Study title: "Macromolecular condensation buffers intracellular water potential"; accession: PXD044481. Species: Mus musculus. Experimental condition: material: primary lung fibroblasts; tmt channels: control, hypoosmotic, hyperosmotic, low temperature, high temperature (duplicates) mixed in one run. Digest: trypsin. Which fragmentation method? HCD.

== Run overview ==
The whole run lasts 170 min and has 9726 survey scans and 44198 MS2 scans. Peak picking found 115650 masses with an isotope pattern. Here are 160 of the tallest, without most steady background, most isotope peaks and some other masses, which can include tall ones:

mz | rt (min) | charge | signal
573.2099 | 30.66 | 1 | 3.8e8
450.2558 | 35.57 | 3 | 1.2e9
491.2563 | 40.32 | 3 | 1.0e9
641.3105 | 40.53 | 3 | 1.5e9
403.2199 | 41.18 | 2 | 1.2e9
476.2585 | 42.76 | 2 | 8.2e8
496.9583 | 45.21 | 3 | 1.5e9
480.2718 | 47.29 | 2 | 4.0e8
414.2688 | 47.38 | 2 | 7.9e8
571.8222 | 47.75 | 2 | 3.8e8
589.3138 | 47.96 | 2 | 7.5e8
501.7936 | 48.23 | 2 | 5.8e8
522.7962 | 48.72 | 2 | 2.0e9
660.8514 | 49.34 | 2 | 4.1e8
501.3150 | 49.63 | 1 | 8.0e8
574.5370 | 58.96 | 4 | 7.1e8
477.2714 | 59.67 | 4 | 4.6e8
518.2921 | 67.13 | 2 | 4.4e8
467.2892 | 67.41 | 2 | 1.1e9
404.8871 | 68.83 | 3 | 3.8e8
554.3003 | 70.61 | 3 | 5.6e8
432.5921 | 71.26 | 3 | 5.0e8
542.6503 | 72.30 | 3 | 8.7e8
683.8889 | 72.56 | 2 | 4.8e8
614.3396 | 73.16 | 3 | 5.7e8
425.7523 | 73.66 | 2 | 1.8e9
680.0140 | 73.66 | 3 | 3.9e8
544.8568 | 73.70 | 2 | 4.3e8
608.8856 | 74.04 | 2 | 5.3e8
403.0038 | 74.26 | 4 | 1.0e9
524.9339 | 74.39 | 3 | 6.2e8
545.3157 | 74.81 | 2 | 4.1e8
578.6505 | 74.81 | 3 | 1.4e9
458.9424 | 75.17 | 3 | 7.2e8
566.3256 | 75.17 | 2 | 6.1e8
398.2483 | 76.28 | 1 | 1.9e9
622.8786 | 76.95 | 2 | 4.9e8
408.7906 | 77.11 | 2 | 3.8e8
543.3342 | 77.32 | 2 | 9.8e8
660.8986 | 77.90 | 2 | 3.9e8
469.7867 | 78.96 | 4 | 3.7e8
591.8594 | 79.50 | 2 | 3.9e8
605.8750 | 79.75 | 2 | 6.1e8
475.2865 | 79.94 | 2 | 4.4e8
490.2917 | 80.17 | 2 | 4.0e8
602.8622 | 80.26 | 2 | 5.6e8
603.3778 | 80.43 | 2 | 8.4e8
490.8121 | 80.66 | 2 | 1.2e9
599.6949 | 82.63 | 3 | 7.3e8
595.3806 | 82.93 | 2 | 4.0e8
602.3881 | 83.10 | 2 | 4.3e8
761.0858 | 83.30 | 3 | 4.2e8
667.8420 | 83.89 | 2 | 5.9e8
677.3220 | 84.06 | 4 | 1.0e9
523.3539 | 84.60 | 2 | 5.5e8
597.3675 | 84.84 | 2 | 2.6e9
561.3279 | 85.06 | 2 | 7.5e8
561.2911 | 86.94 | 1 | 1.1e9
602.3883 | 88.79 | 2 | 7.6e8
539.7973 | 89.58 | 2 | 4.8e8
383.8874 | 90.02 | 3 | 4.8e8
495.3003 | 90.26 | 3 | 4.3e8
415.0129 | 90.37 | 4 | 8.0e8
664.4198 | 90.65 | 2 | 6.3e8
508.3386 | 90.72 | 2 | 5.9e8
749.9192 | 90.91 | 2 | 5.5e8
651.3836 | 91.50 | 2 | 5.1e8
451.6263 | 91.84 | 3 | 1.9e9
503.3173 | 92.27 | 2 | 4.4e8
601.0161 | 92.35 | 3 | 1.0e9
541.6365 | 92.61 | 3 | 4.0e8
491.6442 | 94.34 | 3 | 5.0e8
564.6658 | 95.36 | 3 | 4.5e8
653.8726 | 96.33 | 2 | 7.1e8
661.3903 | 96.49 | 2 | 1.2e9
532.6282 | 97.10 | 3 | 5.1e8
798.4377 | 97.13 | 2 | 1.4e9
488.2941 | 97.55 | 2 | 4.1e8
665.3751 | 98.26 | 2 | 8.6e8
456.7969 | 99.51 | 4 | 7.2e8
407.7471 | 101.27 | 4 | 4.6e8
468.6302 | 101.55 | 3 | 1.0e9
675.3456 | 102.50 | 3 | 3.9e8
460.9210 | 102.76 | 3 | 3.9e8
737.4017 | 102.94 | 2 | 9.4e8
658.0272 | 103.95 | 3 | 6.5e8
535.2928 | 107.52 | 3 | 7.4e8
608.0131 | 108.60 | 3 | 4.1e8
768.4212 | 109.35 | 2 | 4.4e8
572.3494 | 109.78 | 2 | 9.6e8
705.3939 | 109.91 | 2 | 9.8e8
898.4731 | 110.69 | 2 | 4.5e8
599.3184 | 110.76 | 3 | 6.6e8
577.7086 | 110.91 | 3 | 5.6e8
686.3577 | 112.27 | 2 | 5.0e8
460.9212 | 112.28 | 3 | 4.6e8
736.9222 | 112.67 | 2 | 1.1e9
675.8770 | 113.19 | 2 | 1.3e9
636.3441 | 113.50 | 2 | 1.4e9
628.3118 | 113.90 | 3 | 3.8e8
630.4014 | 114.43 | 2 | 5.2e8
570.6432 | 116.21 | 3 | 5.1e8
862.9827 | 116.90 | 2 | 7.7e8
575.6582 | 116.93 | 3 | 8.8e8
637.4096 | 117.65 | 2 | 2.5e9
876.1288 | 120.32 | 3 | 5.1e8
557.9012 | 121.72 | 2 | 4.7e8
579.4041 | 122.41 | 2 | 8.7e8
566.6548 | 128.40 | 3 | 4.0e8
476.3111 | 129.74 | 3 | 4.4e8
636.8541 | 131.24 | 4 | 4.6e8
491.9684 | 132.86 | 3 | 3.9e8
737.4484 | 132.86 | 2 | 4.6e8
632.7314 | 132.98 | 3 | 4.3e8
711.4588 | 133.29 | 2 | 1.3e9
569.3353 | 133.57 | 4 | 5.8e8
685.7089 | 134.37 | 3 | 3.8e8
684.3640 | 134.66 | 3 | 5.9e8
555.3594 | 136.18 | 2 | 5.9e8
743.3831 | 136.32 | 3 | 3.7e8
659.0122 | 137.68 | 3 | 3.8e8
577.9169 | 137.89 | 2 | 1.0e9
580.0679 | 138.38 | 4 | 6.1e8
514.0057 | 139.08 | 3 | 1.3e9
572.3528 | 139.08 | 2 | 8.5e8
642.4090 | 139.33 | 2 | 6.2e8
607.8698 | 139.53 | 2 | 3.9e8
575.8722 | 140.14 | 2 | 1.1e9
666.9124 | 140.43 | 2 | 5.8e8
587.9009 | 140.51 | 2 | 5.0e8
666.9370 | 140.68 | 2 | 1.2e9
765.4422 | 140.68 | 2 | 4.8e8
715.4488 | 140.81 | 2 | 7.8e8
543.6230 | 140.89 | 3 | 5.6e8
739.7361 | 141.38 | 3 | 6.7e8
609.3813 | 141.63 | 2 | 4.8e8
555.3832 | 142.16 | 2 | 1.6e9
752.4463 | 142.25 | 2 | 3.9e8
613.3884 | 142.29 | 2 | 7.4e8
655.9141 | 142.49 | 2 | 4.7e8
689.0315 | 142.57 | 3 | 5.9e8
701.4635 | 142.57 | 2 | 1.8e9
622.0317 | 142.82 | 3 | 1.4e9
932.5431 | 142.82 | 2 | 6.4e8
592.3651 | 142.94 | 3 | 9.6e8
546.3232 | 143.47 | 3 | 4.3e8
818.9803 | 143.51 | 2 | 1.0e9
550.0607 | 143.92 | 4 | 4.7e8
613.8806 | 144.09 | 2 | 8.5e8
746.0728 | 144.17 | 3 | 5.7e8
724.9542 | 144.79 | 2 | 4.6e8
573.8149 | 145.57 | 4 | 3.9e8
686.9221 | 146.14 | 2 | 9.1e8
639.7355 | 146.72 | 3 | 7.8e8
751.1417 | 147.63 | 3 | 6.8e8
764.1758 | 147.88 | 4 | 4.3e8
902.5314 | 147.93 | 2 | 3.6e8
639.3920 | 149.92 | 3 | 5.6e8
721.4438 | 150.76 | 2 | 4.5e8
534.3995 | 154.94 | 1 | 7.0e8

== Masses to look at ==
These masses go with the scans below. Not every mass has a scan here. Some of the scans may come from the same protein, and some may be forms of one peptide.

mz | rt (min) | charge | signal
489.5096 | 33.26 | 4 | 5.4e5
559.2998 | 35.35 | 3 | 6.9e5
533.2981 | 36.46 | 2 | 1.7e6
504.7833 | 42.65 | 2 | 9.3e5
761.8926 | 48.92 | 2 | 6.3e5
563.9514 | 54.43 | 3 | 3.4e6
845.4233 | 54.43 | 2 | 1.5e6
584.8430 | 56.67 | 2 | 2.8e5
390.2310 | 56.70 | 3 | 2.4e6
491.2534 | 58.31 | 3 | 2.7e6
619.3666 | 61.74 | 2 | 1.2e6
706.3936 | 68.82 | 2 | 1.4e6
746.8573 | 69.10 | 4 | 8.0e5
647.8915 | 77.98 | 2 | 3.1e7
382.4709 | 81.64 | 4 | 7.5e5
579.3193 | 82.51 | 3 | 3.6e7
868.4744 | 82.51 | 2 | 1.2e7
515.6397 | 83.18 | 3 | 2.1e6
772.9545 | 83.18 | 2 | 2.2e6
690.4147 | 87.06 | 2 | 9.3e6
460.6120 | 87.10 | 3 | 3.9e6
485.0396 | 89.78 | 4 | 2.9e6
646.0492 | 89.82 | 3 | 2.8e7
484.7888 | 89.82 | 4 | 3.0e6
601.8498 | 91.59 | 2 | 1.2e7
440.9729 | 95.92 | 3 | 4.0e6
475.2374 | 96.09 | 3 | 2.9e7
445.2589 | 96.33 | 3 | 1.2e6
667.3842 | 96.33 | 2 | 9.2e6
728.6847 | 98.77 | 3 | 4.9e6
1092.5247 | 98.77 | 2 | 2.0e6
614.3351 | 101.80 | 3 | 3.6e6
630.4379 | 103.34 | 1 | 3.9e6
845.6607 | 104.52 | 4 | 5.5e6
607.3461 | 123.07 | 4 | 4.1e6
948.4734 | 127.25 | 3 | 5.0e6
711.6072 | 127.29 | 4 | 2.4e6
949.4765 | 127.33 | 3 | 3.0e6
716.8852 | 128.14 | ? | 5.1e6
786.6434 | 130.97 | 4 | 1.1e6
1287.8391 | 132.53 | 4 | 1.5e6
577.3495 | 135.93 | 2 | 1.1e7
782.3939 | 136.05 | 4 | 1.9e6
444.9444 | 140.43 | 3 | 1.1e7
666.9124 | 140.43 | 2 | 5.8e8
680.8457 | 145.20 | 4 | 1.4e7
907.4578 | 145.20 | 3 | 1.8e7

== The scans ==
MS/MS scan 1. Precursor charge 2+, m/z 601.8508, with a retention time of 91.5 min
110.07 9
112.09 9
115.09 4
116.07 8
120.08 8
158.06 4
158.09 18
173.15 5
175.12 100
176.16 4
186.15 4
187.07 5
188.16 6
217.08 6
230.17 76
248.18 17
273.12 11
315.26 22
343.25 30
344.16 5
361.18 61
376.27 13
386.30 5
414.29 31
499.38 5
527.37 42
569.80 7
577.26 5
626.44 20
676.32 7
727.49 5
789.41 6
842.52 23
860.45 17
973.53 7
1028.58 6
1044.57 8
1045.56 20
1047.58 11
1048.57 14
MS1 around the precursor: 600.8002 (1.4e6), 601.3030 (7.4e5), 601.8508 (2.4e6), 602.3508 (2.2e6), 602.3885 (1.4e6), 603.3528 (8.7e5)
Interpreted peaks: 112.09 is immonium R-NH3, 158.09 is y1-NH3, 175.12 is y1, 187.07 is int DA, 217.08 is int TD, 230.17 is tag ion, 273.12 is y2-NH3, 315.26 is a1, 343.25 is b1, 344.16 is y3-NH3, 361.18 is y3, 386.30 is a2, 414.29 is b2, 499.38 is a3, 527.37 is b3, 577.26 is y5, 626.44 is b4, 676.32 is y6, 727.49 is b5, 789.41 is y7, 842.52 is b6, 860.45 is y8, 1028.58 is b8
Candidate: (tmt)-LALVTDADR (confidence 99%)
From: Mechanosensitive cation channel TMEM63B (Tmem63b, Q3TWI9)

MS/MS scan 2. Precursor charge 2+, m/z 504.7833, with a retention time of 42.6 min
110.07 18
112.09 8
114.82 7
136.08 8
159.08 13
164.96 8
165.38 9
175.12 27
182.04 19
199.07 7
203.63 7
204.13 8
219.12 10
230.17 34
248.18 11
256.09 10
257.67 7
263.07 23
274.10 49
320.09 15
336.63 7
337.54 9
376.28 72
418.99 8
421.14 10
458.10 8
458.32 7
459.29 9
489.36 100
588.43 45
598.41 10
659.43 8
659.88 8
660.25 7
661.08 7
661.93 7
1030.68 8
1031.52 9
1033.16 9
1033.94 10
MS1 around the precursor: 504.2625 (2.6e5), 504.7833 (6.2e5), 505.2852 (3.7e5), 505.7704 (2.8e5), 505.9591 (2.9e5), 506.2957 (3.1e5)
Interpreted peaks: 159.08 is b2, 230.17 is tag ion, 256.09 is b3-H2O, 263.07 is int DM(ox), 274.10 is b3, 320.09 is int GDM(ox), 376.28 is y1, 421.14 is b4, 489.36 is y2, 588.43 is y3
Candidate: TGDM(ox)VLK(tmt) (confidence 99%)
From: Vascular cell adhesion protein 1 (Vcam1, P29533)

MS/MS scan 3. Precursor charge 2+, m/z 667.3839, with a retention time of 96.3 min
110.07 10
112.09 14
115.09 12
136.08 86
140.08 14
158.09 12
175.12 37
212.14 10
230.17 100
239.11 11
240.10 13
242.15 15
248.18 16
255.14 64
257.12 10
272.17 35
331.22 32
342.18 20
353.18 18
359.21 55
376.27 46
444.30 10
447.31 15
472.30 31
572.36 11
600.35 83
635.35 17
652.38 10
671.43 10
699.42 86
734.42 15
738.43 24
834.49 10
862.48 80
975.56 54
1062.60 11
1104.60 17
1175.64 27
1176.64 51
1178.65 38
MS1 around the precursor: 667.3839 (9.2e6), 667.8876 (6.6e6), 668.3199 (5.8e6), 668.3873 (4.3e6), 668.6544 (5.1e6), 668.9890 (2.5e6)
Interpreted peaks: 112.09 is immonium R-NH3, 136.08 is immonium Y, 158.09 is y1-NH3, 175.12 is y1, 230.17 is tag ion, 242.15 is int LQ, 255.14 is y2-NH3, 272.17 is y2, 331.22 is a1, 342.18 is y3-NH3, 359.21 is b1, 444.30 is a2, 472.30 is b2, 572.36 is a3, 600.35 is b3, 635.35 is y5, 671.43 is a4, 699.42 is b4, 734.42 is y6, 834.49 is a5, 862.48 is b5, 975.56 is b6, 1062.60 is b7
Candidate: (tmt)-ELQVYISPR (confidence 99%)
From: Vascular cell adhesion protein 1 (Vcam1, P29533)

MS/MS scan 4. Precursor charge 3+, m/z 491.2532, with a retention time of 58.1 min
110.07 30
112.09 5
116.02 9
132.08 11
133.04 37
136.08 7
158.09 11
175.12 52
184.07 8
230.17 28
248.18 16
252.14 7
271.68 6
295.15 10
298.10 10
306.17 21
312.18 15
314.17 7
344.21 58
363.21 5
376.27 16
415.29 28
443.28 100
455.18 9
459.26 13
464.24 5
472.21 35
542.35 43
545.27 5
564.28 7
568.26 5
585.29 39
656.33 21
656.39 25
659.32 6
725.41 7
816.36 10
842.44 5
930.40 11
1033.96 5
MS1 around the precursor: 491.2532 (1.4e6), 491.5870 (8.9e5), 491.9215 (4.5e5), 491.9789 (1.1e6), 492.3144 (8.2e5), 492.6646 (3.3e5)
Interpreted peaks: 110.07 is immonium H, 112.09 is immonium R-NH3, 133.04 is immonium C(cam), 158.09 is y1-NH3, 175.12 is y1, 230.17 is tag ion, 295.15 is y2-NH3, 298.10 is int C(cam)H, 312.18 is y2, 344.21 is b1, 415.29 is a2, 443.28 is b2, 455.18 is y3-NH3, 472.21 is y3, 542.35 is b3, 568.26 is y4-NH3, 585.29 is y4, 656.33 is y5, 656.39 is b4, 816.36 is y6, 930.40 is y7
Candidate: (tmt)-NVVNC(cam)ALC(cam)HR (confidence 99%)
From: Hdc homolog, cell cycle regulator (Heca, Q3V1N5)

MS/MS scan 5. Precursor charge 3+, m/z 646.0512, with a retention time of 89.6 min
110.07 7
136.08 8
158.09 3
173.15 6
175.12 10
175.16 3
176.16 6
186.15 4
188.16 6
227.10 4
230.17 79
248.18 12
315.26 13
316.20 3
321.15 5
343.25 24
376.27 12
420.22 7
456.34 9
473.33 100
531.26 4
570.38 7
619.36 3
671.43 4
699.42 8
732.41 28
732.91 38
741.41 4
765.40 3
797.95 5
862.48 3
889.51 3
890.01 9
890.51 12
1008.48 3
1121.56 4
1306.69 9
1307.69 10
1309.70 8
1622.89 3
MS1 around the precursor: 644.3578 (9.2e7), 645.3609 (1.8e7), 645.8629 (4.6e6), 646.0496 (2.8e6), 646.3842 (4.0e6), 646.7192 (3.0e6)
Interpreted peaks: 136.08 is immonium Y, 230.17 is tag ion, 315.26 is a1, 343.25 is b1, 376.27 is y1, 456.34 is b2, 473.33 is y2, 570.38 is b3, 619.36 is y6++, 671.43 is a4, 699.42 is b4, 732.41 is b8++, 732.91 is b8++ M+1, 765.40 is int YK(tmt)ED, 862.48 is b5
Candidate: (tmt)-LINEYK(tmt)EDPK(tmt) (confidence 99%)
From: Proteasome adapter and scaffold protein ECM29 (Ecpas, Q6PDI5)

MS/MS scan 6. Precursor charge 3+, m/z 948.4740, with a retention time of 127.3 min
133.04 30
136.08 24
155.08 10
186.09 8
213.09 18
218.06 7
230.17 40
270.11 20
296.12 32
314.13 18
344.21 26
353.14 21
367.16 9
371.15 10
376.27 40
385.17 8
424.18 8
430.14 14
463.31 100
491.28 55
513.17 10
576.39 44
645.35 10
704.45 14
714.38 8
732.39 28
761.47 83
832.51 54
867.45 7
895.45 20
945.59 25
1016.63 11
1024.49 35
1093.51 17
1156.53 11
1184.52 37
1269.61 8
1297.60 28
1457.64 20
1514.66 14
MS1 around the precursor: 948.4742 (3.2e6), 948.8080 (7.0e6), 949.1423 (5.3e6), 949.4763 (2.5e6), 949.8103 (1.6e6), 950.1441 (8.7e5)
Interpreted peaks: 133.04 is immonium C(cam), 136.08 is immonium Y, 155.08 is int PG, 186.09 is int GQ, 213.09 is int PD, 218.06 is int C(cam)G, 230.17 is tag ion, 270.11 is int GPD, 296.12 is int PDT-H2O, 314.13 is int PDT, 344.21 is b1, 371.15 is int GPDT, 376.27 is y1, 385.17 is int PDTA, 430.14 is int C(cam)GPD, 463.31 is y2, 491.28 is b2, 576.39 is y3, 645.35 is b4, 704.45 is y4, 714.38 is b5-H2O, 732.39 is b5, 761.47 is y5, 832.51 is y6, 867.45 is a6, 895.45 is b6, 945.59 is y7, 1016.63 is y8, 1024.49 is b7, 1156.53 is a8, 1184.52 is b8, 1269.61 is a9, 1297.60 is b9, 1457.64 is b10, 1514.66 is b11
Candidate: (tmt)-NFPGSYEC(cam)IC(cam)GPDTALAGQISK(tmt) (confidence 99%)
From: Thrombomodulin (Thbd, P15306)

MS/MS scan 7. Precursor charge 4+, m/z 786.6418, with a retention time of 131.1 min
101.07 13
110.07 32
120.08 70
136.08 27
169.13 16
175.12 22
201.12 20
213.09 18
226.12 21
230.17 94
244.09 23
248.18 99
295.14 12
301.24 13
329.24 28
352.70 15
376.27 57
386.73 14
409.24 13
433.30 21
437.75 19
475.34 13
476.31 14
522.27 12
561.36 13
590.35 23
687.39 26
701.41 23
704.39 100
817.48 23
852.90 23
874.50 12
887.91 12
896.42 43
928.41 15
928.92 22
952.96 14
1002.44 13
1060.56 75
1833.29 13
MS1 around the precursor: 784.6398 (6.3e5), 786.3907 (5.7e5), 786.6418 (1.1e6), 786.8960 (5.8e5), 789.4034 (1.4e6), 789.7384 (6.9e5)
Interpreted peaks: 101.07 is immonium Q, 120.08 is immonium F, 201.12 is int LS, 230.17 is tag ion, 244.09 is int EN, 301.24 is a1, 329.24 is b1, 376.27 is y1, 433.30 is y2, 476.31 is b2, 561.36 is y3, 590.35 is b3, 701.41 is y5-CH4SO, 704.39 is b4, 817.48 is b5, 874.50 is b6, 896.42 is y15-CH4SO++, 928.41 is y15++, 928.92 is y15++ M+1, 1060.56 is b8
Candidate: (tmt)-VFNNIGADLLSGSESENREDGM(ox)QGK(tmt) selected as M+2 (confidence 80%) / (tmt)-VFNNIGADLLSGSESEN(deam)REDGM(ox)QGK(tmt) selected as M+1 (confidence 10%)
The extra dalton could be deamidation or an isotope peak.
From: SCY1-like protein 2 (Scyl2, Q8CFE4)

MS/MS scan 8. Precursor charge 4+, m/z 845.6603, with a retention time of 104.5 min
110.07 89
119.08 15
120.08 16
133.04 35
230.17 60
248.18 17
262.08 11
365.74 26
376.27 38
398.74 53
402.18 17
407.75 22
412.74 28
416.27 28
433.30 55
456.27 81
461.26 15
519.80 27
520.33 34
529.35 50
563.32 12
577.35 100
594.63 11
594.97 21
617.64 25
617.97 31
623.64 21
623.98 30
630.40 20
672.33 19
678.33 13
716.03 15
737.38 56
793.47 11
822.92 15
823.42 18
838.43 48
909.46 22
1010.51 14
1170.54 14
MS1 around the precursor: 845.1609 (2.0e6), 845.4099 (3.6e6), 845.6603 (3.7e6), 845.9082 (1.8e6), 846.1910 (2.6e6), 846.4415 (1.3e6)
Interpreted peaks: 110.07 is immonium H, 120.08 is immonium F, 133.04 is immonium C(cam), 230.17 is tag ion, 262.08 is int C(cam)T, 376.27 is y1, 416.27 is b2, 433.30 is y2, 529.35 is b3, 577.35 is y4, 630.40 is b4, 737.38 is y5, 838.43 is y6, 909.46 is y7, 1010.51 is y8, 1170.54 is y9
Candidate: (tmt)-SVLTM(ox)EPVSFENEHSYLC(cam)TATC(cam)GSGK(tmt) selected as M+1 (confidence 85%)
From: Vascular cell adhesion protein 1 (Vcam1, P29533)

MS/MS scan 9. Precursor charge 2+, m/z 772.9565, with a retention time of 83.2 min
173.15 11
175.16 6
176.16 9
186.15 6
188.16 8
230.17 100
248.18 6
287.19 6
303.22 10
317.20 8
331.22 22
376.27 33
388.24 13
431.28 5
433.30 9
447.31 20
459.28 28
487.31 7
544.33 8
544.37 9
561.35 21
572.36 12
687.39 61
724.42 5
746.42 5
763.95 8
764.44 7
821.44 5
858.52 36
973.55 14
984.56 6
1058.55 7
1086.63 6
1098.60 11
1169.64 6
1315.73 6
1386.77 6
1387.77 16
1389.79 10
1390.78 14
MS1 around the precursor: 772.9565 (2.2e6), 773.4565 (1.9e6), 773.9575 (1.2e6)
Interpreted peaks: 230.17 is tag ion, 303.22 is a1, 331.22 is b1, 376.27 is y1, 431.28 is a2, 447.31 is y2, 459.28 is b2, 544.33 is y3-NH3, 544.37 is a3, 561.35 is y3, 572.36 is b3, 687.39 is b4, 763.95 is prec-H2O++, 764.44 is prec-NH3++, 858.52 is y6, 973.55 is y7, 1086.63 is y8, 1098.60 is b8, 1169.64 is b9
Candidate: (tmt)-TQIDSPLNAK(tmt) (confidence 99%)
From: Vascular cell adhesion protein 1 (Vcam1, P29533)

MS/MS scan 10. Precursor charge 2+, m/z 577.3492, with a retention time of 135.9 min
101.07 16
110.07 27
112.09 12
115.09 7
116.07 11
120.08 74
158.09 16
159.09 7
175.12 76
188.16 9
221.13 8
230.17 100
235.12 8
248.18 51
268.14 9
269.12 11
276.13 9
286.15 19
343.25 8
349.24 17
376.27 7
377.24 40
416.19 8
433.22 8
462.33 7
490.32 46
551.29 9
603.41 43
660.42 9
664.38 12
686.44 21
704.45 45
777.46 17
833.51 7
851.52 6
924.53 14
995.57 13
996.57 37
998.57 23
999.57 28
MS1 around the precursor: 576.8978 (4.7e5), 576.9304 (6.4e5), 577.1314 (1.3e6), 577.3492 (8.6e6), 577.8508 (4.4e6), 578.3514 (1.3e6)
Interpreted peaks: 101.07 is immonium Q, 112.09 is immonium R-NH3, 120.08 is immonium F, 158.09 is y1-NH3, 175.12 is y1, 230.17 is tag ion, 276.13 is int FQ, 286.15 is y2-NH3, 349.24 is a1, 377.24 is b1, 433.22 is y3-NH3, 462.33 is a2, 490.32 is b2, 551.29 is y4, 603.41 is b3, 664.38 is y5, 686.44 is b4-H2O, 704.45 is b4, 777.46 is y6, 833.51 is b5-H2O, 851.52 is b5
Candidate: (tmt)-FLLTFQR (confidence 50%) / (tmt)-FLITFQR (confidence 50%)
I/L variants: identical fragment masses.
From: Adenylate cyclase type 6 (Adcy6, Q01341)

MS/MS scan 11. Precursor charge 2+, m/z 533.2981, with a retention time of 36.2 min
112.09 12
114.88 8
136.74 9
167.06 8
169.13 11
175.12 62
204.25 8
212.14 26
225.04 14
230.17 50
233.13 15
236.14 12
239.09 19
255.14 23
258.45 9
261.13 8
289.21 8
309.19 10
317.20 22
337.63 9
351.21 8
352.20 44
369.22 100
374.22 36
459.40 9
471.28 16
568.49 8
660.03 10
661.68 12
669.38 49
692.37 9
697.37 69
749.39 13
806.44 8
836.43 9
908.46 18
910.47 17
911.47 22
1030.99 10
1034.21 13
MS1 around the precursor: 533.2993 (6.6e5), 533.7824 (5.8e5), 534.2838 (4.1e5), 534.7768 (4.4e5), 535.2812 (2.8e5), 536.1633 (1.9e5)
Interpreted peaks: 112.09 is immonium R-NH3, 175.12 is y1, 230.17 is tag ion, 255.14 is y2-NH3, 289.21 is a1, 317.20 is b1, 351.21 is y3-H2O, 352.20 is y3-NH3, 369.22 is y3, 374.22 is b2, 471.28 is b3, 669.38 is a5, 692.37 is y6, 697.37 is b5, 749.39 is y7
Candidate: (tmt)-SGPPEPPR (confidence 98%)
From: WAS/WASL-interacting protein family member 1 (Wipf1, Q8K1I7)

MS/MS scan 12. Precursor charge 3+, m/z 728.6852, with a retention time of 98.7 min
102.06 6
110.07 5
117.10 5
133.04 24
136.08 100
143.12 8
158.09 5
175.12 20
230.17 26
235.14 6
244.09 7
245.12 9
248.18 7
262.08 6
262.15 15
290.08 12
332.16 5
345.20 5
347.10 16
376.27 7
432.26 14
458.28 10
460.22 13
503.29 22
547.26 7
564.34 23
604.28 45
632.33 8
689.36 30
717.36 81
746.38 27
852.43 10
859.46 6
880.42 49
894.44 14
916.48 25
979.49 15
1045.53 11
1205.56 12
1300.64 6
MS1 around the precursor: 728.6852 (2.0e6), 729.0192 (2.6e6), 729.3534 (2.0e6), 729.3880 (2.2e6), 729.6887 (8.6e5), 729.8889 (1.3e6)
Interpreted peaks: 102.06 is immonium E, 133.04 is immonium C(cam), 136.08 is immonium Y, 158.09 is y1-NH3, 175.12 is y1, 230.17 is tag ion, 244.09 is int NE, 245.12 is y2-NH3, 262.08 is int C(cam)E-CO, 262.15 is y2, 290.08 is int C(cam)E, 345.20 is b1, 347.10 is int C(cam)EG, 432.26 is y4, 460.22 is b2, 503.29 is y5, 547.26 is b3, 604.28 is b4, 632.33 is y6, 689.36 is a5, 717.36 is b5, 746.38 is y7, 852.43 is a6, 859.46 is y8, 880.42 is b6, 916.48 is y9, 979.49 is b7, 1045.53 is y10, 1205.56 is y11
Candidate: (tmt)-DDSGIYVC(cam)EGINEAGISR (confidence 99%)
From: Vascular cell adhesion protein 1 (Vcam1, P29533)

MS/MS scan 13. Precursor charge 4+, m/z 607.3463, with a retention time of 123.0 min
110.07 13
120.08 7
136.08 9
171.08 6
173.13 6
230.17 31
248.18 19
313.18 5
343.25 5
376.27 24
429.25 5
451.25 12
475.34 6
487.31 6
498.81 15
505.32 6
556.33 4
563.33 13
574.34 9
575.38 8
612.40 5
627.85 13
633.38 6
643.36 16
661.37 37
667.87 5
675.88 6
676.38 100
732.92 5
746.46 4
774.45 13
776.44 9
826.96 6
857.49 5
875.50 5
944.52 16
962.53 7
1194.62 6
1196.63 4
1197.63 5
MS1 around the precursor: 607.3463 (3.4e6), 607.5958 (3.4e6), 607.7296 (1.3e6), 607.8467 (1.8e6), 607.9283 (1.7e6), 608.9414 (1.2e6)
Interpreted peaks: 110.07 is immonium H, 230.17 is tag ion, 343.25 is b1, 376.27 is y1, 451.25 is y9+++, 475.34 is y2, 487.31 is b3, 498.81 is y6++, 556.33 is b4-H2O, 563.33 is y7++, 574.34 is b4, 612.40 is y3, 627.85 is y8++, 633.38 is a5, 643.36 is b5-H2O, 661.37 is b5, 667.87 is y9-NH3++, 676.38 is y9++, 732.92 is y10++, 746.46 is a6, 774.45 is b6, 776.44 is y11++, 826.96 is y12++, 857.49 is b7-H2O, 875.50 is b7, 944.52 is b8-H2O, 962.53 is b8
Candidate: (tmt)-LGSSSLTSIPEEVREHVK(tmt) (confidence 99%)
From: SCY1-like protein 2 (Scyl2, Q8CFE4)

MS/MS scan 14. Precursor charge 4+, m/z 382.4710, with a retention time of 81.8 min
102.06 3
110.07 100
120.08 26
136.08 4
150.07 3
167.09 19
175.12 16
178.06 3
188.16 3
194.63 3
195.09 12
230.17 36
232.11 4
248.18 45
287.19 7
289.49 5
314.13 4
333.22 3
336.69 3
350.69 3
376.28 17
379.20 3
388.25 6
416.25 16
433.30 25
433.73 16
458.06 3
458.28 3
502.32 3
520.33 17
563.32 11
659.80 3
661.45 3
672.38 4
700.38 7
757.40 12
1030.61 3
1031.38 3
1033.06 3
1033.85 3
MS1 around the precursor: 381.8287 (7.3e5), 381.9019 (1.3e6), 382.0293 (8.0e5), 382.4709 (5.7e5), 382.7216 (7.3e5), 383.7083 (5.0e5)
Interpreted peaks: 110.07 is immonium H, 120.08 is immonium F, 167.09 is int HG-CO, 195.09 is int HG, 230.17 is tag ion, 350.69 is b3++, 376.28 is y1, 379.20 is b4++, 388.25 is a1, 416.25 is b1, 433.30 is y2, 502.32 is y3-H2O, 520.33 is y3, 563.32 is b2, 672.38 is a3, 700.38 is b3, 757.40 is b4
Candidate: (tmt)-WFHGHLSGK(tmt) (confidence 99%)
From: Isoform 2 of Tyrosine-protein phosphatase non-receptor type 11 (Ptpn11, P35235-1) (or a close relative)

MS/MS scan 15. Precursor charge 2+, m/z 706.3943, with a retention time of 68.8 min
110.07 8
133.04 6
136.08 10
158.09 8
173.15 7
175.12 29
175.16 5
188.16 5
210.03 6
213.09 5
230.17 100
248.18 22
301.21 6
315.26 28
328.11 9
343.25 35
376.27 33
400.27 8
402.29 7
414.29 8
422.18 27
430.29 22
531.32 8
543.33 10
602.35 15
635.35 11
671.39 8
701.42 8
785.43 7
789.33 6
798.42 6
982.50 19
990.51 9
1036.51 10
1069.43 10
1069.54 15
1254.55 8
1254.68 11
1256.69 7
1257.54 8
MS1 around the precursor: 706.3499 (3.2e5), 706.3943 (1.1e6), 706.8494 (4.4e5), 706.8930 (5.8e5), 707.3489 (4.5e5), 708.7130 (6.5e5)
Interpreted peaks: 136.08 is immonium Y, 230.17 is tag ion, 315.26 is a1, 343.25 is b1, 376.27 is y1, 402.29 is a2, 430.29 is b2, 635.35 is y4, 798.42 is y5, 982.50 is y7, 1036.51 is b8, 1069.54 is y8
Candidate: (tmt)-LSPSYGSDK(tmt) (confidence 99%)
From: Microtubule-associated serine/threonine-protein kinase 4 (Mast4, Q811L6)
Likely interfering peptide: (tmt)-LGMAVSSDSC(cam)R, 2+, precursor 706.35. Ions: 175.12 is y1, 400.27 is b2, 422.18 is y3, 531.32 is b3, 602.35 is b4, 701.42 is b5, 990.51 is b8, 1069.43 is y10

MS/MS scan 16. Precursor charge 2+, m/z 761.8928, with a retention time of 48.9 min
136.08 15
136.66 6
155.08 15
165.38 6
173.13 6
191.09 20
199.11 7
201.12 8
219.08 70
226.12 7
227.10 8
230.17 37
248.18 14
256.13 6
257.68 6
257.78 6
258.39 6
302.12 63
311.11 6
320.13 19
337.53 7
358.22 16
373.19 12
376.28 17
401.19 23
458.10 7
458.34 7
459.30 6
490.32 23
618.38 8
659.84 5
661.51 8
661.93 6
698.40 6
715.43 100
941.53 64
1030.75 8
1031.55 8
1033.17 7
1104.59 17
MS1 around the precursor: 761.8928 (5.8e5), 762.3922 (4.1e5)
Interpreted peaks: 136.08 is immonium Y, 155.08 is b2-CH4SO, 173.13 is int TV-CO, 191.09 is a2, 199.11 is int PE-CO, 201.12 is int TV, 219.08 is b2, 226.12 is int PQ, 227.10 is int PE, 230.17 is tag ion, 256.13 is b3-CH4SO, 302.12 is b3-H2O, 320.13 is b3, 376.28 is y1, 401.19 is b4-H2O, 490.32 is y2, 618.38 is y3, 698.40 is y4-NH3, 715.43 is y4, 941.53 is y6, 1104.59 is y7
Candidate: M(ox)ATVYPEPQNK(tmt) (confidence 99%)
From: NADP-dependent malic enzyme (Me1, P06801)

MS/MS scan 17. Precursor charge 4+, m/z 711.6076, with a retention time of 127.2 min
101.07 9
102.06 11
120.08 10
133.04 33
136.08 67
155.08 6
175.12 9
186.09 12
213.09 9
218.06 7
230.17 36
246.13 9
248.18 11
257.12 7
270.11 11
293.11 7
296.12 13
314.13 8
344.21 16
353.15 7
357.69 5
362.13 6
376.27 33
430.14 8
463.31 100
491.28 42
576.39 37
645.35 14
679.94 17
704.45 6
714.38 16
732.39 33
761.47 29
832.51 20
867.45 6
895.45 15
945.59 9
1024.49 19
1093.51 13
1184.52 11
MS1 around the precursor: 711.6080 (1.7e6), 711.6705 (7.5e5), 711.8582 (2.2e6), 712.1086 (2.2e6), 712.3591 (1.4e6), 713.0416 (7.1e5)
Same neutral mass as scan 6, at another charge and at about the same time. The peaks in common include that scan's b8, y1, y2, y3, y4, y5, y6 and y7.
Interpreted peaks: 101.07 is immonium Q, 102.06 is immonium E, 120.08 is immonium F, 133.04 is immonium C(cam), 136.08 is immonium Y, 155.08 is int PG, 186.09 is int GQ, 213.09 is int PD, 218.06 is int C(cam)G, 230.17 is tag ion, 257.12 is int AGQ, 270.11 is int GPD, 293.11 is int YE, 296.12 is int PDT-H2O, 314.13 is int PDT, 344.21 is b1, 376.27 is y1, 430.14 is int C(cam)GPD, 463.31 is y2, 491.28 is b2, 576.39 is y3, 645.35 is b4, 704.45 is y4, 714.38 is b5-H2O, 732.39 is b5, 761.47 is y5, 832.51 is y6, 867.45 is a6, 895.45 is b6, 945.59 is y7, 1024.49 is b7, 1184.52 is b8
Candidate: (tmt)-NFPGSYEC(cam)IC(cam)GPDTALAGQISK(tmt) (confidence 99%)
From: Thrombomodulin (Thbd, P15306)

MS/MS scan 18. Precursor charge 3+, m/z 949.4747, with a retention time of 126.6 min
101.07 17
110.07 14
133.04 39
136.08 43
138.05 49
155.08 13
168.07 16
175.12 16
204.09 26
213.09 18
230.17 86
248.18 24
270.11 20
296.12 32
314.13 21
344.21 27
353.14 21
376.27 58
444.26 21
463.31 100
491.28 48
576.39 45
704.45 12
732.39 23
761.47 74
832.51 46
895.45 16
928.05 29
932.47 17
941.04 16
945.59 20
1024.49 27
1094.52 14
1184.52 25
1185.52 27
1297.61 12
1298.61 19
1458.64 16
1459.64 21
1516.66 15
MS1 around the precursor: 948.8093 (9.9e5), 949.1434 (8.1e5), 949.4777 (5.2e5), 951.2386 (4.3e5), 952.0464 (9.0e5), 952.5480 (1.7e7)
Interpreted peaks: 101.07 is immonium Q, 133.04 is immonium C(cam), 136.08 is immonium Y, 155.08 is int PG, 213.09 is int PD, 230.17 is tag ion, 270.11 is int GPD, 296.12 is int PDT-H2O, 314.13 is int PDT, 344.21 is b1, 376.27 is y1, 463.31 is y2, 491.28 is b2, 576.39 is y3, 704.45 is y4, 732.39 is b5, 761.47 is y5, 832.51 is y6, 895.45 is b6, 945.59 is y7, 1024.49 is b7, 1184.52 is b8, 1185.52 is b8 M+1, 1297.61 is b9, 1298.61 is b9 M+1
Candidate: (tmt)-NFPGSYEC(cam)IC(cam)GPDTALAGQISK(tmt) selected as M+3 (confidence 99%)
From: Thrombomodulin (Thbd, P15306)

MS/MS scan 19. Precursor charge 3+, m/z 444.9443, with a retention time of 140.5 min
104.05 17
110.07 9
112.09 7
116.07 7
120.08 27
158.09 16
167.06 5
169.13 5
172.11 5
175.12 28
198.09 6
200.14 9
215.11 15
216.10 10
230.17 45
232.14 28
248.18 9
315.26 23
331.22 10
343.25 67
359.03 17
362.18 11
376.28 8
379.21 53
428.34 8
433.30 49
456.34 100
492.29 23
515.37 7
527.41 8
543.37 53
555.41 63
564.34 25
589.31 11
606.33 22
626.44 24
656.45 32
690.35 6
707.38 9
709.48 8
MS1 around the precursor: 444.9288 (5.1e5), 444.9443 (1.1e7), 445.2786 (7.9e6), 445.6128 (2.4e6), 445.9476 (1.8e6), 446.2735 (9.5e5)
Interpreted peaks: 112.09 is immonium R-NH3, 120.08 is immonium F, 158.09 is y1-NH3, 175.12 is y1, 198.09 is int TN-H2O, 215.11 is y2-NH3, 216.10 is int TN, 230.17 is tag ion, 232.14 is y2, 315.26 is a1, 343.25 is b1, 362.18 is y3-NH3, 379.21 is y3, 428.34 is a2, 456.34 is b2, 492.29 is y4, 527.41 is a3, 555.41 is b3, 589.31 is y5-NH3, 606.33 is y5, 626.44 is b4, 690.35 is y6-NH3, 707.38 is y6, 709.48 is b5-H2O
Candidate: (tmt)-ILVATNLFGR (confidence 99%)
From: Spliceosome RNA helicase Ddx39b (Ddx39b, Q9Z1N5) (or a close relative)

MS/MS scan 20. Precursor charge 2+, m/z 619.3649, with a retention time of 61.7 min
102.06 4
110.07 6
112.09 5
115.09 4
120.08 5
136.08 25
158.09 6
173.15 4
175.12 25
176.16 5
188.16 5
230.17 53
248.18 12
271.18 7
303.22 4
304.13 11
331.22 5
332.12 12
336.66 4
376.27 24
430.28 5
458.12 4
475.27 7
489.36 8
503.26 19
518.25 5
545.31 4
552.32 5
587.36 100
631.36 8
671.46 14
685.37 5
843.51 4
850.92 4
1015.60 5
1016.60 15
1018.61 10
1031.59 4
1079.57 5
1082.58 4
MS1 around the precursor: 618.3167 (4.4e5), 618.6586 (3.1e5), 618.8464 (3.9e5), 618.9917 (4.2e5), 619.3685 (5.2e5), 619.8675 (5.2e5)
Against scan 2, the neutral mass is about 229.16 Da heavier. The peaks in common include that scan's y1 and y2. Shifted by that mass: that scan's b3 to 503.26.
Interpreted peaks: 230.17 is tag ion, 303.22 is a1, 331.22 is b1, 376.27 is y1, 475.27 is a3, 489.36 is y2, 503.26 is b3, 587.36 is prec-CH4SO++, 671.46 is y4-CH4SO, 685.37 is b5-CH4SO, 843.51 is y6-CH4SO
Candidate: (tmt)-TGDM(ox)VLK(tmt) (confidence 90%)
From: Vascular cell adhesion protein 1 (Vcam1, P29533)

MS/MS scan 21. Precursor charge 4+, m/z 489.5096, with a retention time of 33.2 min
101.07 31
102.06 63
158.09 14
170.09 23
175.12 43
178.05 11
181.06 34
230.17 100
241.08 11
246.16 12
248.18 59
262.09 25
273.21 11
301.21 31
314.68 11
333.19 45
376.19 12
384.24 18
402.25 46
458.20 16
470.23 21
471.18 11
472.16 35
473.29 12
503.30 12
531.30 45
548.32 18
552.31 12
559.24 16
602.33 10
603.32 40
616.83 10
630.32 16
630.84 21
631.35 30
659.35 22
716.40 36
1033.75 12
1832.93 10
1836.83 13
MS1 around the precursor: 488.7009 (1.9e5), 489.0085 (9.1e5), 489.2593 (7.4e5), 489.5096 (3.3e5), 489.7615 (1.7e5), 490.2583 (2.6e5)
Interpreted peaks: 101.07 is immonium Q, 102.06 is immonium E, 158.09 is y1-NH3, 175.12 is y1, 230.17 is tag ion, 246.16 is y2, 273.21 is a1, 301.21 is b1, 333.19 is y3, 384.24 is b2-H2O, 402.25 is b2, 503.30 is a3, 531.30 is b3, 602.33 is int EK(tmt)D, 630.32 is y6-CH4SO, 630.84 is b7++, 631.35 is b7++ M+1, 659.35 is b4
Candidate: (tmt)-ATEQEK(tmt)DVM(ox)DSAR selected as M+1 (confidence 90%)
From: Proteasome adapter and scaffold protein ECM29 (Ecpas, Q6PDI5)

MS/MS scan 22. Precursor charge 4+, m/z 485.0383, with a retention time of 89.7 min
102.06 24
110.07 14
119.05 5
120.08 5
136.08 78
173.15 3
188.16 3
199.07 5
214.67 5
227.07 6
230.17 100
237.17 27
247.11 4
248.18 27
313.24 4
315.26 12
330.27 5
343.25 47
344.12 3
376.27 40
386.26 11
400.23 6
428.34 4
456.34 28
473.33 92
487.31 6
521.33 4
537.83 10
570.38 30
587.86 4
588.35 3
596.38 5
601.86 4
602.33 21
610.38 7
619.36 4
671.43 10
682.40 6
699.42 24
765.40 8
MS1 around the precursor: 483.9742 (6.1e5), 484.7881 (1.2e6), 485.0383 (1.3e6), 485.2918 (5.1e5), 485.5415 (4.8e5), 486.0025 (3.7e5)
Interpreted peaks: 102.06 is immonium E, 136.08 is immonium Y, 230.17 is tag ion, 237.17 is y2++, 315.26 is a1, 343.25 is b1, 376.27 is y1, 428.34 is a2, 456.34 is b2, 473.33 is y2, 487.31 is int K(tmt)E, 521.33 is int YK(tmt), 537.83 is y5++, 570.38 is b3, 588.35 is y3, 601.86 is b6-NH3++, 602.33 is int K(tmt)ED, 610.38 is b6++, 619.36 is y6++, 671.43 is a4, 682.40 is b4-NH3, 699.42 is b4, 765.40 is int YK(tmt)ED
Candidate: (tmt)-LINEYK(tmt)EDPK(tmt) selected as M+1 (confidence 99%)
From: Proteasome adapter and scaffold protein ECM29 (Ecpas, Q6PDI5)

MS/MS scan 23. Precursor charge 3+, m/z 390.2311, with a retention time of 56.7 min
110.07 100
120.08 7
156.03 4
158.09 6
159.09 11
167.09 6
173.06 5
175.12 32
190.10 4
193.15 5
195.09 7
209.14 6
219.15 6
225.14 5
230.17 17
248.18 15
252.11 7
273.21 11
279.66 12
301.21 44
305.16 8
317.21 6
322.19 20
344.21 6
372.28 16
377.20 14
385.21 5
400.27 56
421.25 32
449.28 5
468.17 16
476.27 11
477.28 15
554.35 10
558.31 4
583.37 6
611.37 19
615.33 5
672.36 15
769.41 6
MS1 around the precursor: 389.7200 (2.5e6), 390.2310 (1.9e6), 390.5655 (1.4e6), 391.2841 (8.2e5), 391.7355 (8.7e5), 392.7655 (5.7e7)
Interpreted peaks: 110.07 is immonium H, 120.08 is immonium F, 158.09 is y1-NH3, 167.09 is int GH-CO, 175.12 is y1, 195.09 is int GH, 230.17 is tag ion, 252.11 is int GGH, 273.21 is a1, 279.66 is y4++, 301.21 is b1, 305.16 is y2-NH3, 322.19 is y2, 372.28 is a2, 385.21 is y7++, 400.27 is b2, 421.25 is y3, 554.35 is b4, 558.31 is y4, 583.37 is a5, 611.37 is b5, 615.33 is y5, 672.36 is y6, 769.41 is y7
Candidate: (tmt)-AVPGGHVFR (confidence 99%)
From: Hdc homolog, cell cycle regulator (Heca, Q3V1N5)

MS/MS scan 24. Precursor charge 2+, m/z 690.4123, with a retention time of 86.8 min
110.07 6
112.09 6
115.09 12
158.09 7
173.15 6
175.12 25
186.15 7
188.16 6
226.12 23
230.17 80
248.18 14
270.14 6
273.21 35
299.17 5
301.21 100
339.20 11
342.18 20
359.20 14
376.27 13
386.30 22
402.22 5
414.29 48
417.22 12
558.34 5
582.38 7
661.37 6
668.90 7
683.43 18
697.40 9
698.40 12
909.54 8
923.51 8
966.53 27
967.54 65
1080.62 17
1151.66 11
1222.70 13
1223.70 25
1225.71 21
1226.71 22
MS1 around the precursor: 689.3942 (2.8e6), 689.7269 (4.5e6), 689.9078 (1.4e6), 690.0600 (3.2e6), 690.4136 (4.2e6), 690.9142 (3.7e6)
Interpreted peaks: 112.09 is immonium R-NH3, 158.09 is y1-NH3, 175.12 is y1, 226.12 is int PQ, 230.17 is tag ion, 270.14 is int PAT, 273.21 is a1, 301.21 is b1, 339.20 is int PQL, 342.18 is y3-NH3, 359.20 is y3, 386.30 is a2, 414.29 is b2, 582.38 is b4, 683.43 is b5, 697.40 is y6, 966.53 is y9
Candidate: (tmt)-ALPATPQLPSR (confidence 99%)
From: WAS/WASL-interacting protein family member 1 (Wipf1, Q8K1I7)

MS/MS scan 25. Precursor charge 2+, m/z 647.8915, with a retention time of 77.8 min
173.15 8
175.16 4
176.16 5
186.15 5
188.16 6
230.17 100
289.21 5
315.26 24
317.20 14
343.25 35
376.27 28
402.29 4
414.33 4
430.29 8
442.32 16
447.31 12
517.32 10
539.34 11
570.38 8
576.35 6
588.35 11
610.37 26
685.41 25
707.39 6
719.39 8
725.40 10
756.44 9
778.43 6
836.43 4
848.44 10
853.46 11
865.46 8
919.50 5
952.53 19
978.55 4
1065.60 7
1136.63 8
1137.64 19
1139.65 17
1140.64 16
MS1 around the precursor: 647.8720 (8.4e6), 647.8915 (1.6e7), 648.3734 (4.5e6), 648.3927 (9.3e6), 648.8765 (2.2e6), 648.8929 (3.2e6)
Interpreted peaks: 230.17 is tag ion, 315.26 is a1, 343.25 is b1, 376.27 is y1, 414.33 is a2, 442.32 is b2, 539.34 is y2, 570.38 is b3, 610.37 is y3, 685.41 is b4, 707.39 is y4-H2O, 725.40 is y4, 756.44 is b5, 836.43 is y5-NH3, 853.46 is y5, 952.53 is y6
Candidate: (tmt)-IVQDAYK(tmt) (confidence 99%)
From: NADP-dependent malic enzyme (Me1, P06801)
Likely interfering peptide: (tmt)-SLSAMEAK(tmt), 2+, precursor 647.87. Ions: 430.29 is b2, 447.31 is y2, 517.32 is b3, 576.35 is y3, 588.35 is b4, 719.39 is b5, 778.43 is y5, 848.44 is b6, 865.46 is y6, 978.55 is y7

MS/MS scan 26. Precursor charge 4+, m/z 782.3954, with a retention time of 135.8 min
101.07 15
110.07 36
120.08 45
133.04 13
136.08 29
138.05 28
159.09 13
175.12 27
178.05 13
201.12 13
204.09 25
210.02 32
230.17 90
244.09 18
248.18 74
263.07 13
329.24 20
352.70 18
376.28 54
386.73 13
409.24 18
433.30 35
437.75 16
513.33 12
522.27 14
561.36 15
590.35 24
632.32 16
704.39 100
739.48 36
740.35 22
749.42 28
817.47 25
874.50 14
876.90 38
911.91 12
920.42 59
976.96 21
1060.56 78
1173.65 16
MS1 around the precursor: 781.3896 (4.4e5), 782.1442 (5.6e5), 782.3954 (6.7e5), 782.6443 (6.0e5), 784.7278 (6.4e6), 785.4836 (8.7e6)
Interpreted peaks: 101.07 is immonium Q, 120.08 is immonium F, 201.12 is int LS, 230.17 is tag ion, 244.09 is int EN, 329.24 is b1, 376.28 is y1, 433.30 is y2, 561.36 is y3, 590.35 is b3, 632.32 is y9++, 704.39 is b4, 740.35 is y11++, 749.42 is y5, 817.47 is b5, 874.50 is b6, 876.90 is y14++, 911.91 is y15-NH3++, 920.42 is y15++, 976.96 is y16++, 1060.56 is b8, 1173.65 is b9
Candidate: (tmt)-VFNNIGADLLSGSESENREDGMQGK(tmt) selected as M+1 (confidence 99%)
From: SCY1-like protein 2 (Scyl2, Q8CFE4)

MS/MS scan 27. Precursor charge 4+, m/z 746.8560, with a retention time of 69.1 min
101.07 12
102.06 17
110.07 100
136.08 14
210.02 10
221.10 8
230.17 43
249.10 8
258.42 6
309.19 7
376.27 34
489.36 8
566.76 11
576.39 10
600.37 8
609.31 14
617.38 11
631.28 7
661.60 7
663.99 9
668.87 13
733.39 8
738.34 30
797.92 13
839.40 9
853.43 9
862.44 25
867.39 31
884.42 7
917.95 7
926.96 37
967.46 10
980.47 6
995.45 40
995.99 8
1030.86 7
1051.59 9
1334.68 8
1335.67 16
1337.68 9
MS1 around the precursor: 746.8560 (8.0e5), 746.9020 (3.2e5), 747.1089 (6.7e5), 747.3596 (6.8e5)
Interpreted peaks: 101.07 is immonium Q, 102.06 is immonium E, 110.07 is immonium H, 136.08 is immonium Y, 230.17 is tag ion, 376.27 is y1, 489.36 is y2, 566.76 is b7++, 576.39 is y3, 609.31 is b3, 631.28 is b8++, 663.99 is y14+++, 668.87 is y9++, 733.39 is y10++, 738.34 is b4, 797.92 is y11++, 839.40 is a5, 853.43 is y12-H2O++, 862.44 is y12++, 867.39 is b5, 917.95 is y13-H2O++, 926.96 is y13++, 967.46 is a6, 995.45 is b6, 1051.59 is y7
Candidate: (tmt)-YSEEEQHEEEEERPTNYSIK(tmt) (confidence 99%)
From: Adenomatous polyposis coli protein (Apc, Q61315)

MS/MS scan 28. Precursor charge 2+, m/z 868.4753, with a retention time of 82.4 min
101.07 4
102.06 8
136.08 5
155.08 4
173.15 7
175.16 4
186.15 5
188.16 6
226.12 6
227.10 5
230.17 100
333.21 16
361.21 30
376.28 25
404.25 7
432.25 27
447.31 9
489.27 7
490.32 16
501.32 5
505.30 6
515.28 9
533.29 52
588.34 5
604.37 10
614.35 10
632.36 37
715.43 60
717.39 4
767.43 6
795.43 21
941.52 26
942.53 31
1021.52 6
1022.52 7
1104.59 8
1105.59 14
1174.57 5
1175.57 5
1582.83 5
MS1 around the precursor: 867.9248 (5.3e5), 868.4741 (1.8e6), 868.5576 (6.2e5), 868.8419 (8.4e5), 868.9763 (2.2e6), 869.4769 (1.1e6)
Relative to scan 16, this peptide measures about 213.16 Da heavier. Shared peaks include that scan's y1, y2, y4, y6 and y7. Moved by the same mass: scan 16's b2 to 432.25, b3 to 533.29.
Interpreted peaks: 101.07 is immonium Q, 102.06 is immonium E, 136.08 is immonium Y, 226.12 is int PQ, 227.10 is int PE, 230.17 is tag ion, 333.21 is a1, 361.21 is b1, 376.28 is y1, 404.25 is a2, 432.25 is b2, 490.32 is y2, 505.30 is a3, 515.28 is b3-H2O, 533.29 is b3, 604.37 is a4, 614.35 is b4-H2O, 632.36 is b4, 715.43 is y4, 767.43 is a5, 795.43 is b5, 941.52 is y6, 942.53 is y6 M+1, 1021.52 is b7, 1022.52 is b7 M+1, 1104.59 is y7
Candidate: (tmt)-MATVYPEPQNK(tmt) (confidence 99%)
From: NADP-dependent malic enzyme (Me1, P06801)

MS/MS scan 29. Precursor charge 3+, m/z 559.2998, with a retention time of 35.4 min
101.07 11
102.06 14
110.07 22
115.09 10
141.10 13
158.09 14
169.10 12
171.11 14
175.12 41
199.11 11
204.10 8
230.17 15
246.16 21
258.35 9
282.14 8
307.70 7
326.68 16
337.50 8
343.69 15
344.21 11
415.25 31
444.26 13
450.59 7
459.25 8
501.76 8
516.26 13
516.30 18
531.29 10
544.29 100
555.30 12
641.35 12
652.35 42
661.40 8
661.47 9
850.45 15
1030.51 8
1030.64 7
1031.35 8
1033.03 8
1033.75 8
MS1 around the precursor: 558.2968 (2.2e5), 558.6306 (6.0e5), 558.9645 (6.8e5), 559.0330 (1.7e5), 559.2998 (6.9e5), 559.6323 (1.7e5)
Interpreted peaks: 102.06 is immonium E, 110.07 is immonium H, 141.10 is int PA-CO, 158.09 is y1-NH3, 169.10 is int PA, 171.11 is int PT-CO, 175.12 is y1, 199.11 is int PT, 230.17 is tag ion, 282.14 is int PPS, 326.68 is y6++, 344.21 is b1, 415.25 is b2, 516.30 is a3, 544.29 is b3, 555.30 is y5, 641.35 is b4, 652.35 is y6, 850.45 is y8
Candidate: (tmt)-NAEPPSPTPAAHTR selected as M+1 (confidence 99%)
From: Adenylate cyclase type 6 (Adcy6, Q01341)

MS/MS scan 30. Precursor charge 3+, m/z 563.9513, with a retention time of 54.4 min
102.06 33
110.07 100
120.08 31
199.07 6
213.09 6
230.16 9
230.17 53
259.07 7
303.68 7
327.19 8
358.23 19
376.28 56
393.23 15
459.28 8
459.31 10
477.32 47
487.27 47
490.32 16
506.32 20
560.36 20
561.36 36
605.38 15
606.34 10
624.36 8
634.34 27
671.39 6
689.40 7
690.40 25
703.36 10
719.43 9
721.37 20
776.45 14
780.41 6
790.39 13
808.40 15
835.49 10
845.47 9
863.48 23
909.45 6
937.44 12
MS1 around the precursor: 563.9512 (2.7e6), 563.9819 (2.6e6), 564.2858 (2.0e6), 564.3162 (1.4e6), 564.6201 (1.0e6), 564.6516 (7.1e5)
Interpreted peaks: 102.06 is immonium E, 120.08 is immonium F, 230.16 is y2-H2O++, 230.17 is tag ion, 303.68 is y3-H2O++, 358.23 is b1, 376.28 is y1, 459.28 is a2, 459.31 is y2-H2O, 477.32 is y2, 487.27 is b2, 560.36 is y3-CH4SO, 606.34 is a3, 624.36 is y3, 634.34 is b3, 689.40 is y4-CH4SO, 703.36 is b4-H2O, 721.37 is b4, 780.41 is a5, 790.39 is b5-H2O, 808.40 is b5, 909.45 is a6, 937.44 is b6
Candidate: (tmt)-QEFSSEEM(ox)TK(tmt) (confidence 99%)
From: Vascular cell adhesion protein 1 (Vcam1, P29533)
Likely interfering peptide: (tmt)-YIVNGSHEANK(tmt), 3+, precursor 563.98. Ions: 490.32 is y2, 506.32 is b2, 561.36 is y3, 605.38 is b3, 690.40 is y4, 719.43 is b4, 776.45 is b5, 863.48 is b6

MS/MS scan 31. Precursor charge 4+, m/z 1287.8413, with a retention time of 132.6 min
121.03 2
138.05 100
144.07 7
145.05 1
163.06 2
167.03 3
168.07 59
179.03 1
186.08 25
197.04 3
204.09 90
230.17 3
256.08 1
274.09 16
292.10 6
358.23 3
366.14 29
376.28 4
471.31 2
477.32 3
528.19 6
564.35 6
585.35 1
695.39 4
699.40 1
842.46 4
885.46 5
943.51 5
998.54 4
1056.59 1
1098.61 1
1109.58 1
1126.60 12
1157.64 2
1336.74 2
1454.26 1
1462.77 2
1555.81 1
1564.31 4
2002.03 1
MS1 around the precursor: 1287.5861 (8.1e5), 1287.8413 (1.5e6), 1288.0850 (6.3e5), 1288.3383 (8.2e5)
Interpreted peaks: 138.05 is HexNAc fragment oxonium, 144.07 is HexNAc fragment oxonium, 168.07 is HexNAc-2H2O oxonium, 186.08 is HexNAc-H2O oxonium, 204.09 is HexNAc oxonium, 230.17 is tag ion, 358.23 is b1, 366.14 is HexHexNAc oxonium, 376.28 is y1, 471.31 is b2, 477.32 is y2, 528.19 is Hex2HexNAc oxonium, 564.35 is y3, 585.35 is b3, 695.39 is y4, 699.40 is b4, 842.46 is y5, 885.46 is b6, 943.51 is y6, 998.54 is b7, 1056.59 is y7, 1098.61 is a8, 1109.58 is b8-NH3, 1126.60 is b8, 1157.64 is y8, 1336.74 is b10, 1462.77 is Y0++, 1564.31 is Y1++
Candidate: (tmt)-QLNNGELQPLSENTTLTFMSTK(tmt) plus an N-glycan near 2223 Da; its composition is open, taking the precursor as the M+1 isotope peak (confidence 90%)
From: Vascular cell adhesion protein 1 (Vcam1, P29533)

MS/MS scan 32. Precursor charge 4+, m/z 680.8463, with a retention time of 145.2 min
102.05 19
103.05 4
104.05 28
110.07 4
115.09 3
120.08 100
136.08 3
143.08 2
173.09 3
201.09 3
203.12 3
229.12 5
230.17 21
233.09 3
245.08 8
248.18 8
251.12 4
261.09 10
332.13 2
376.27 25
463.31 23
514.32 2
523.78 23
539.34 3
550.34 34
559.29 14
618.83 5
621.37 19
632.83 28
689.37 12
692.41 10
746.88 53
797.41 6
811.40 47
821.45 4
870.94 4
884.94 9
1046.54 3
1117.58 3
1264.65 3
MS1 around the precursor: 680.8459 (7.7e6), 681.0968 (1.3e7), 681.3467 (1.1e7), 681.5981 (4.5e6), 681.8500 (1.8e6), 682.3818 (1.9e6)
Interpreted peaks: 102.05 is immonium E, 104.05 is immonium M, 115.09 is int AA-CO, 120.08 is immonium F, 136.08 is immonium Y, 143.08 is int AA, 173.09 is int EA-CO, 201.09 is int EA, 229.12 is int LD, 230.17 is tag ion, 233.09 is int ME-CO, 245.08 is int DE, 261.09 is int ME, 332.13 is int MEA, 376.27 is y1, 463.31 is y2, 523.78 is b7++, 550.34 is y3, 559.29 is b8++, 621.37 is y4, 632.83 is b9++, 689.37 is b10++, 692.41 is y5, 746.88 is b11++, 811.40 is b12++, 821.45 is y6, 884.94 is b13++, 1046.54 is b7, 1117.58 is b8, 1264.65 is b9
Candidate: (tmt)-VRGPEYDAFLDEFMEAASSK(tmt) (confidence 99%)
From: NADP-dependent malic enzyme (Me1, P06801)

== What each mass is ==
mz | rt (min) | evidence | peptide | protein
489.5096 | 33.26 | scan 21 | (tmt)-ATEQEK(tmt)DVM(ox)DSAR selected as M+1 | Ecpas
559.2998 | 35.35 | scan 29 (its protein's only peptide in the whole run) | (tmt)-NAEPPSPTPAAHTR selected as M+1 | Adcy6 (rests on one peptide)
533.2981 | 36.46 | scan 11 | (tmt)-SGPPEPPR | Wipf1
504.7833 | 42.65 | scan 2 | TGDM(ox)VLK(tmt) | Vcam1
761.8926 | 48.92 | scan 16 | M(ox)ATVYPEPQNK(tmt) | Me1
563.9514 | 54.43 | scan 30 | (tmt)-QEFSSEEM(ox)TK(tmt) | Vcam1
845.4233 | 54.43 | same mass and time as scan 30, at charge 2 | (tmt)-QEFSSEEM(ox)TK(tmt) | Vcam1
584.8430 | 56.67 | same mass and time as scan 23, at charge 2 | (tmt)-AVPGGHVFR | Heca
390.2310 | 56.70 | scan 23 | (tmt)-AVPGGHVFR | Heca
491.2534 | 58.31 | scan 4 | (tmt)-NVVNC(cam)ALC(cam)HR | Heca
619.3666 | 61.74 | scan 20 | (tmt)-TGDM(ox)VLK(tmt) | Vcam1
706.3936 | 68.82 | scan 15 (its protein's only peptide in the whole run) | (tmt)-LSPSYGSDK(tmt) | Mast4 (rests on one peptide)
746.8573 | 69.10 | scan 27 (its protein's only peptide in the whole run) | (tmt)-YSEEEQHEEEEERPTNYSIK(tmt) | Apc (rests on one peptide)
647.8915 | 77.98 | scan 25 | (tmt)-IVQDAYK(tmt) | Me1
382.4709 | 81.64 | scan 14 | (tmt)-WFHGHLSGK(tmt) | Ptpn11 (or a close relative)
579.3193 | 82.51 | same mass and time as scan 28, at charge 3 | (tmt)-MATVYPEPQNK(tmt) | Me1
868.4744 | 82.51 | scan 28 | (tmt)-MATVYPEPQNK(tmt) | Me1
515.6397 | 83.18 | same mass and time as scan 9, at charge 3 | (tmt)-TQIDSPLNAK(tmt) | Vcam1
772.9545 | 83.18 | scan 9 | (tmt)-TQIDSPLNAK(tmt) | Vcam1
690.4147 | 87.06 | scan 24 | (tmt)-ALPATPQLPSR | Wipf1
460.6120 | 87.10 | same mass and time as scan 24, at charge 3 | (tmt)-ALPATPQLPSR | Wipf1
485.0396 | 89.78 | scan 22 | (tmt)-LINEYK(tmt)EDPK(tmt) selected as M+1 | Ecpas
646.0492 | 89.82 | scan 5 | (tmt)-LINEYK(tmt)EDPK(tmt) | Ecpas
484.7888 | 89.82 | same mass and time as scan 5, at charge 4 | (tmt)-LINEYK(tmt)EDPK(tmt) | Ecpas
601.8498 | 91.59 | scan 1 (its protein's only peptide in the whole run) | (tmt)-LALVTDADR | Tmem63b (rests on one peptide)
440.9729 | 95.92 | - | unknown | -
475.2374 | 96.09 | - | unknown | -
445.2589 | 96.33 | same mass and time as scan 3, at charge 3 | (tmt)-ELQVYISPR | Vcam1
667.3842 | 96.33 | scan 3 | (tmt)-ELQVYISPR | Vcam1
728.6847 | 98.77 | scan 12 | (tmt)-DDSGIYVC(cam)EGINEAGISR | Vcam1
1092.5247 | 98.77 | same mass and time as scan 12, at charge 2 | (tmt)-DDSGIYVC(cam)EGINEAGISR | Vcam1
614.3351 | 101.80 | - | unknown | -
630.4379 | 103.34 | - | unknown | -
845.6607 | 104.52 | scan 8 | (tmt)-SVLTM(ox)EPVSFENEHSYLC(cam)TATC(cam)GSGK(tmt) selected as M+1 | Vcam1
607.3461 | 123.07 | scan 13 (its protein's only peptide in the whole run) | (tmt)-LGSSSLTSIPEEVREHVK(tmt) | Scyl2 (rests on one peptide)
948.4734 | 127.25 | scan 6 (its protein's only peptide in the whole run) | (tmt)-NFPGSYEC(cam)IC(cam)GPDTALAGQISK(tmt) | Thbd (rests on one peptide)
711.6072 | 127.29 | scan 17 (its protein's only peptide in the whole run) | (tmt)-NFPGSYEC(cam)IC(cam)GPDTALAGQISK(tmt) | Thbd (rests on one peptide)
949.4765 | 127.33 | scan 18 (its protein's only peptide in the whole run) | (tmt)-NFPGSYEC(cam)IC(cam)GPDTALAGQISK(tmt) selected as M+3 | Thbd (rests on one peptide)
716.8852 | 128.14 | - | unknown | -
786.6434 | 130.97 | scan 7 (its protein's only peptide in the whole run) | (tmt)-VFNNIGADLLSGSESENREDGM(ox)QGK(tmt) selected as M+2 (uncertain) | Scyl2 (rests on one peptide)
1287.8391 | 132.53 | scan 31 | (tmt)-QLNNGELQPLSENTTLTFMSTK(tmt), glycosylated (about 2223 Da of glycan, composition uncertain), taking the precursor as the M+1 isotope peak | Vcam1
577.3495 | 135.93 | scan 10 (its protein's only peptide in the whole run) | (tmt)-FLLTFQR (I or L uncertain) | Adcy6 (rests on one peptide)
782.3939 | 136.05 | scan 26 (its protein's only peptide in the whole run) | (tmt)-VFNNIGADLLSGSESENREDGMQGK(tmt) selected as M+1 | Scyl2 (rests on one peptide)
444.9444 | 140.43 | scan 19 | (tmt)-ILVATNLFGR | Ddx39b (or a close relative)
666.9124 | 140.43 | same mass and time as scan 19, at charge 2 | (tmt)-ILVATNLFGR | Ddx39b (or a close relative)
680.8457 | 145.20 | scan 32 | (tmt)-VRGPEYDAFLDEFMEAASSK(tmt) | Me1
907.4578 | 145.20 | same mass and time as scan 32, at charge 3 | (tmt)-VRGPEYDAFLDEFMEAASSK(tmt) | Me1

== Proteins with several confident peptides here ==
- Scans 2, 3, 8, 9, 12, 20, 30 and 31: 7 peptides of Vascular cell adhesion protein 1 (Vcam1, P29533). These scans cover residues 61-70, 78-103, 162-171, 216-224, 549-570, 572-589 and 641-647 of its 739 residues.
- Scans 4 and 23: 2 peptides of Hdc homolog, cell cycle regulator (Heca, Q3V1N5). These scans cover residues 311-319 and 395-404 of its 544 residues.
- Scans 5, 21 and 22: 2 peptides of Proteasome adapter and scaffold protein ECM29 (Ecpas, Q6PDI5). These scans cover residues 400-409 and 1314-1326 of its 1840 residues.
- Scans 7, 13 and 26: 2 peptides of SCY1-like protein 2 (Scyl2, Q8CFE4). These scans cover residues 288-305 and 648-672 of its 930 residues.
- Scans 10 and 29: 2 peptides of Adenylate cyclase type 6 (Adcy6, Q01341). These scans cover residues 48-61 and 645-651 of its 1165 residues.
- Scans 11 and 24: 2 peptides of WAS/WASL-interacting protein family member 1 (Wipf1, Q8K1I7). These scans cover residues 160-167 and 384-394 of its 493 residues.
- Scans 16, 25, 28 and 32: 3 peptides of NADP-dependent malic enzyme (Me1, P06801). These scans cover residues 216-235, 517-523 and 526-536 of its 572 residues.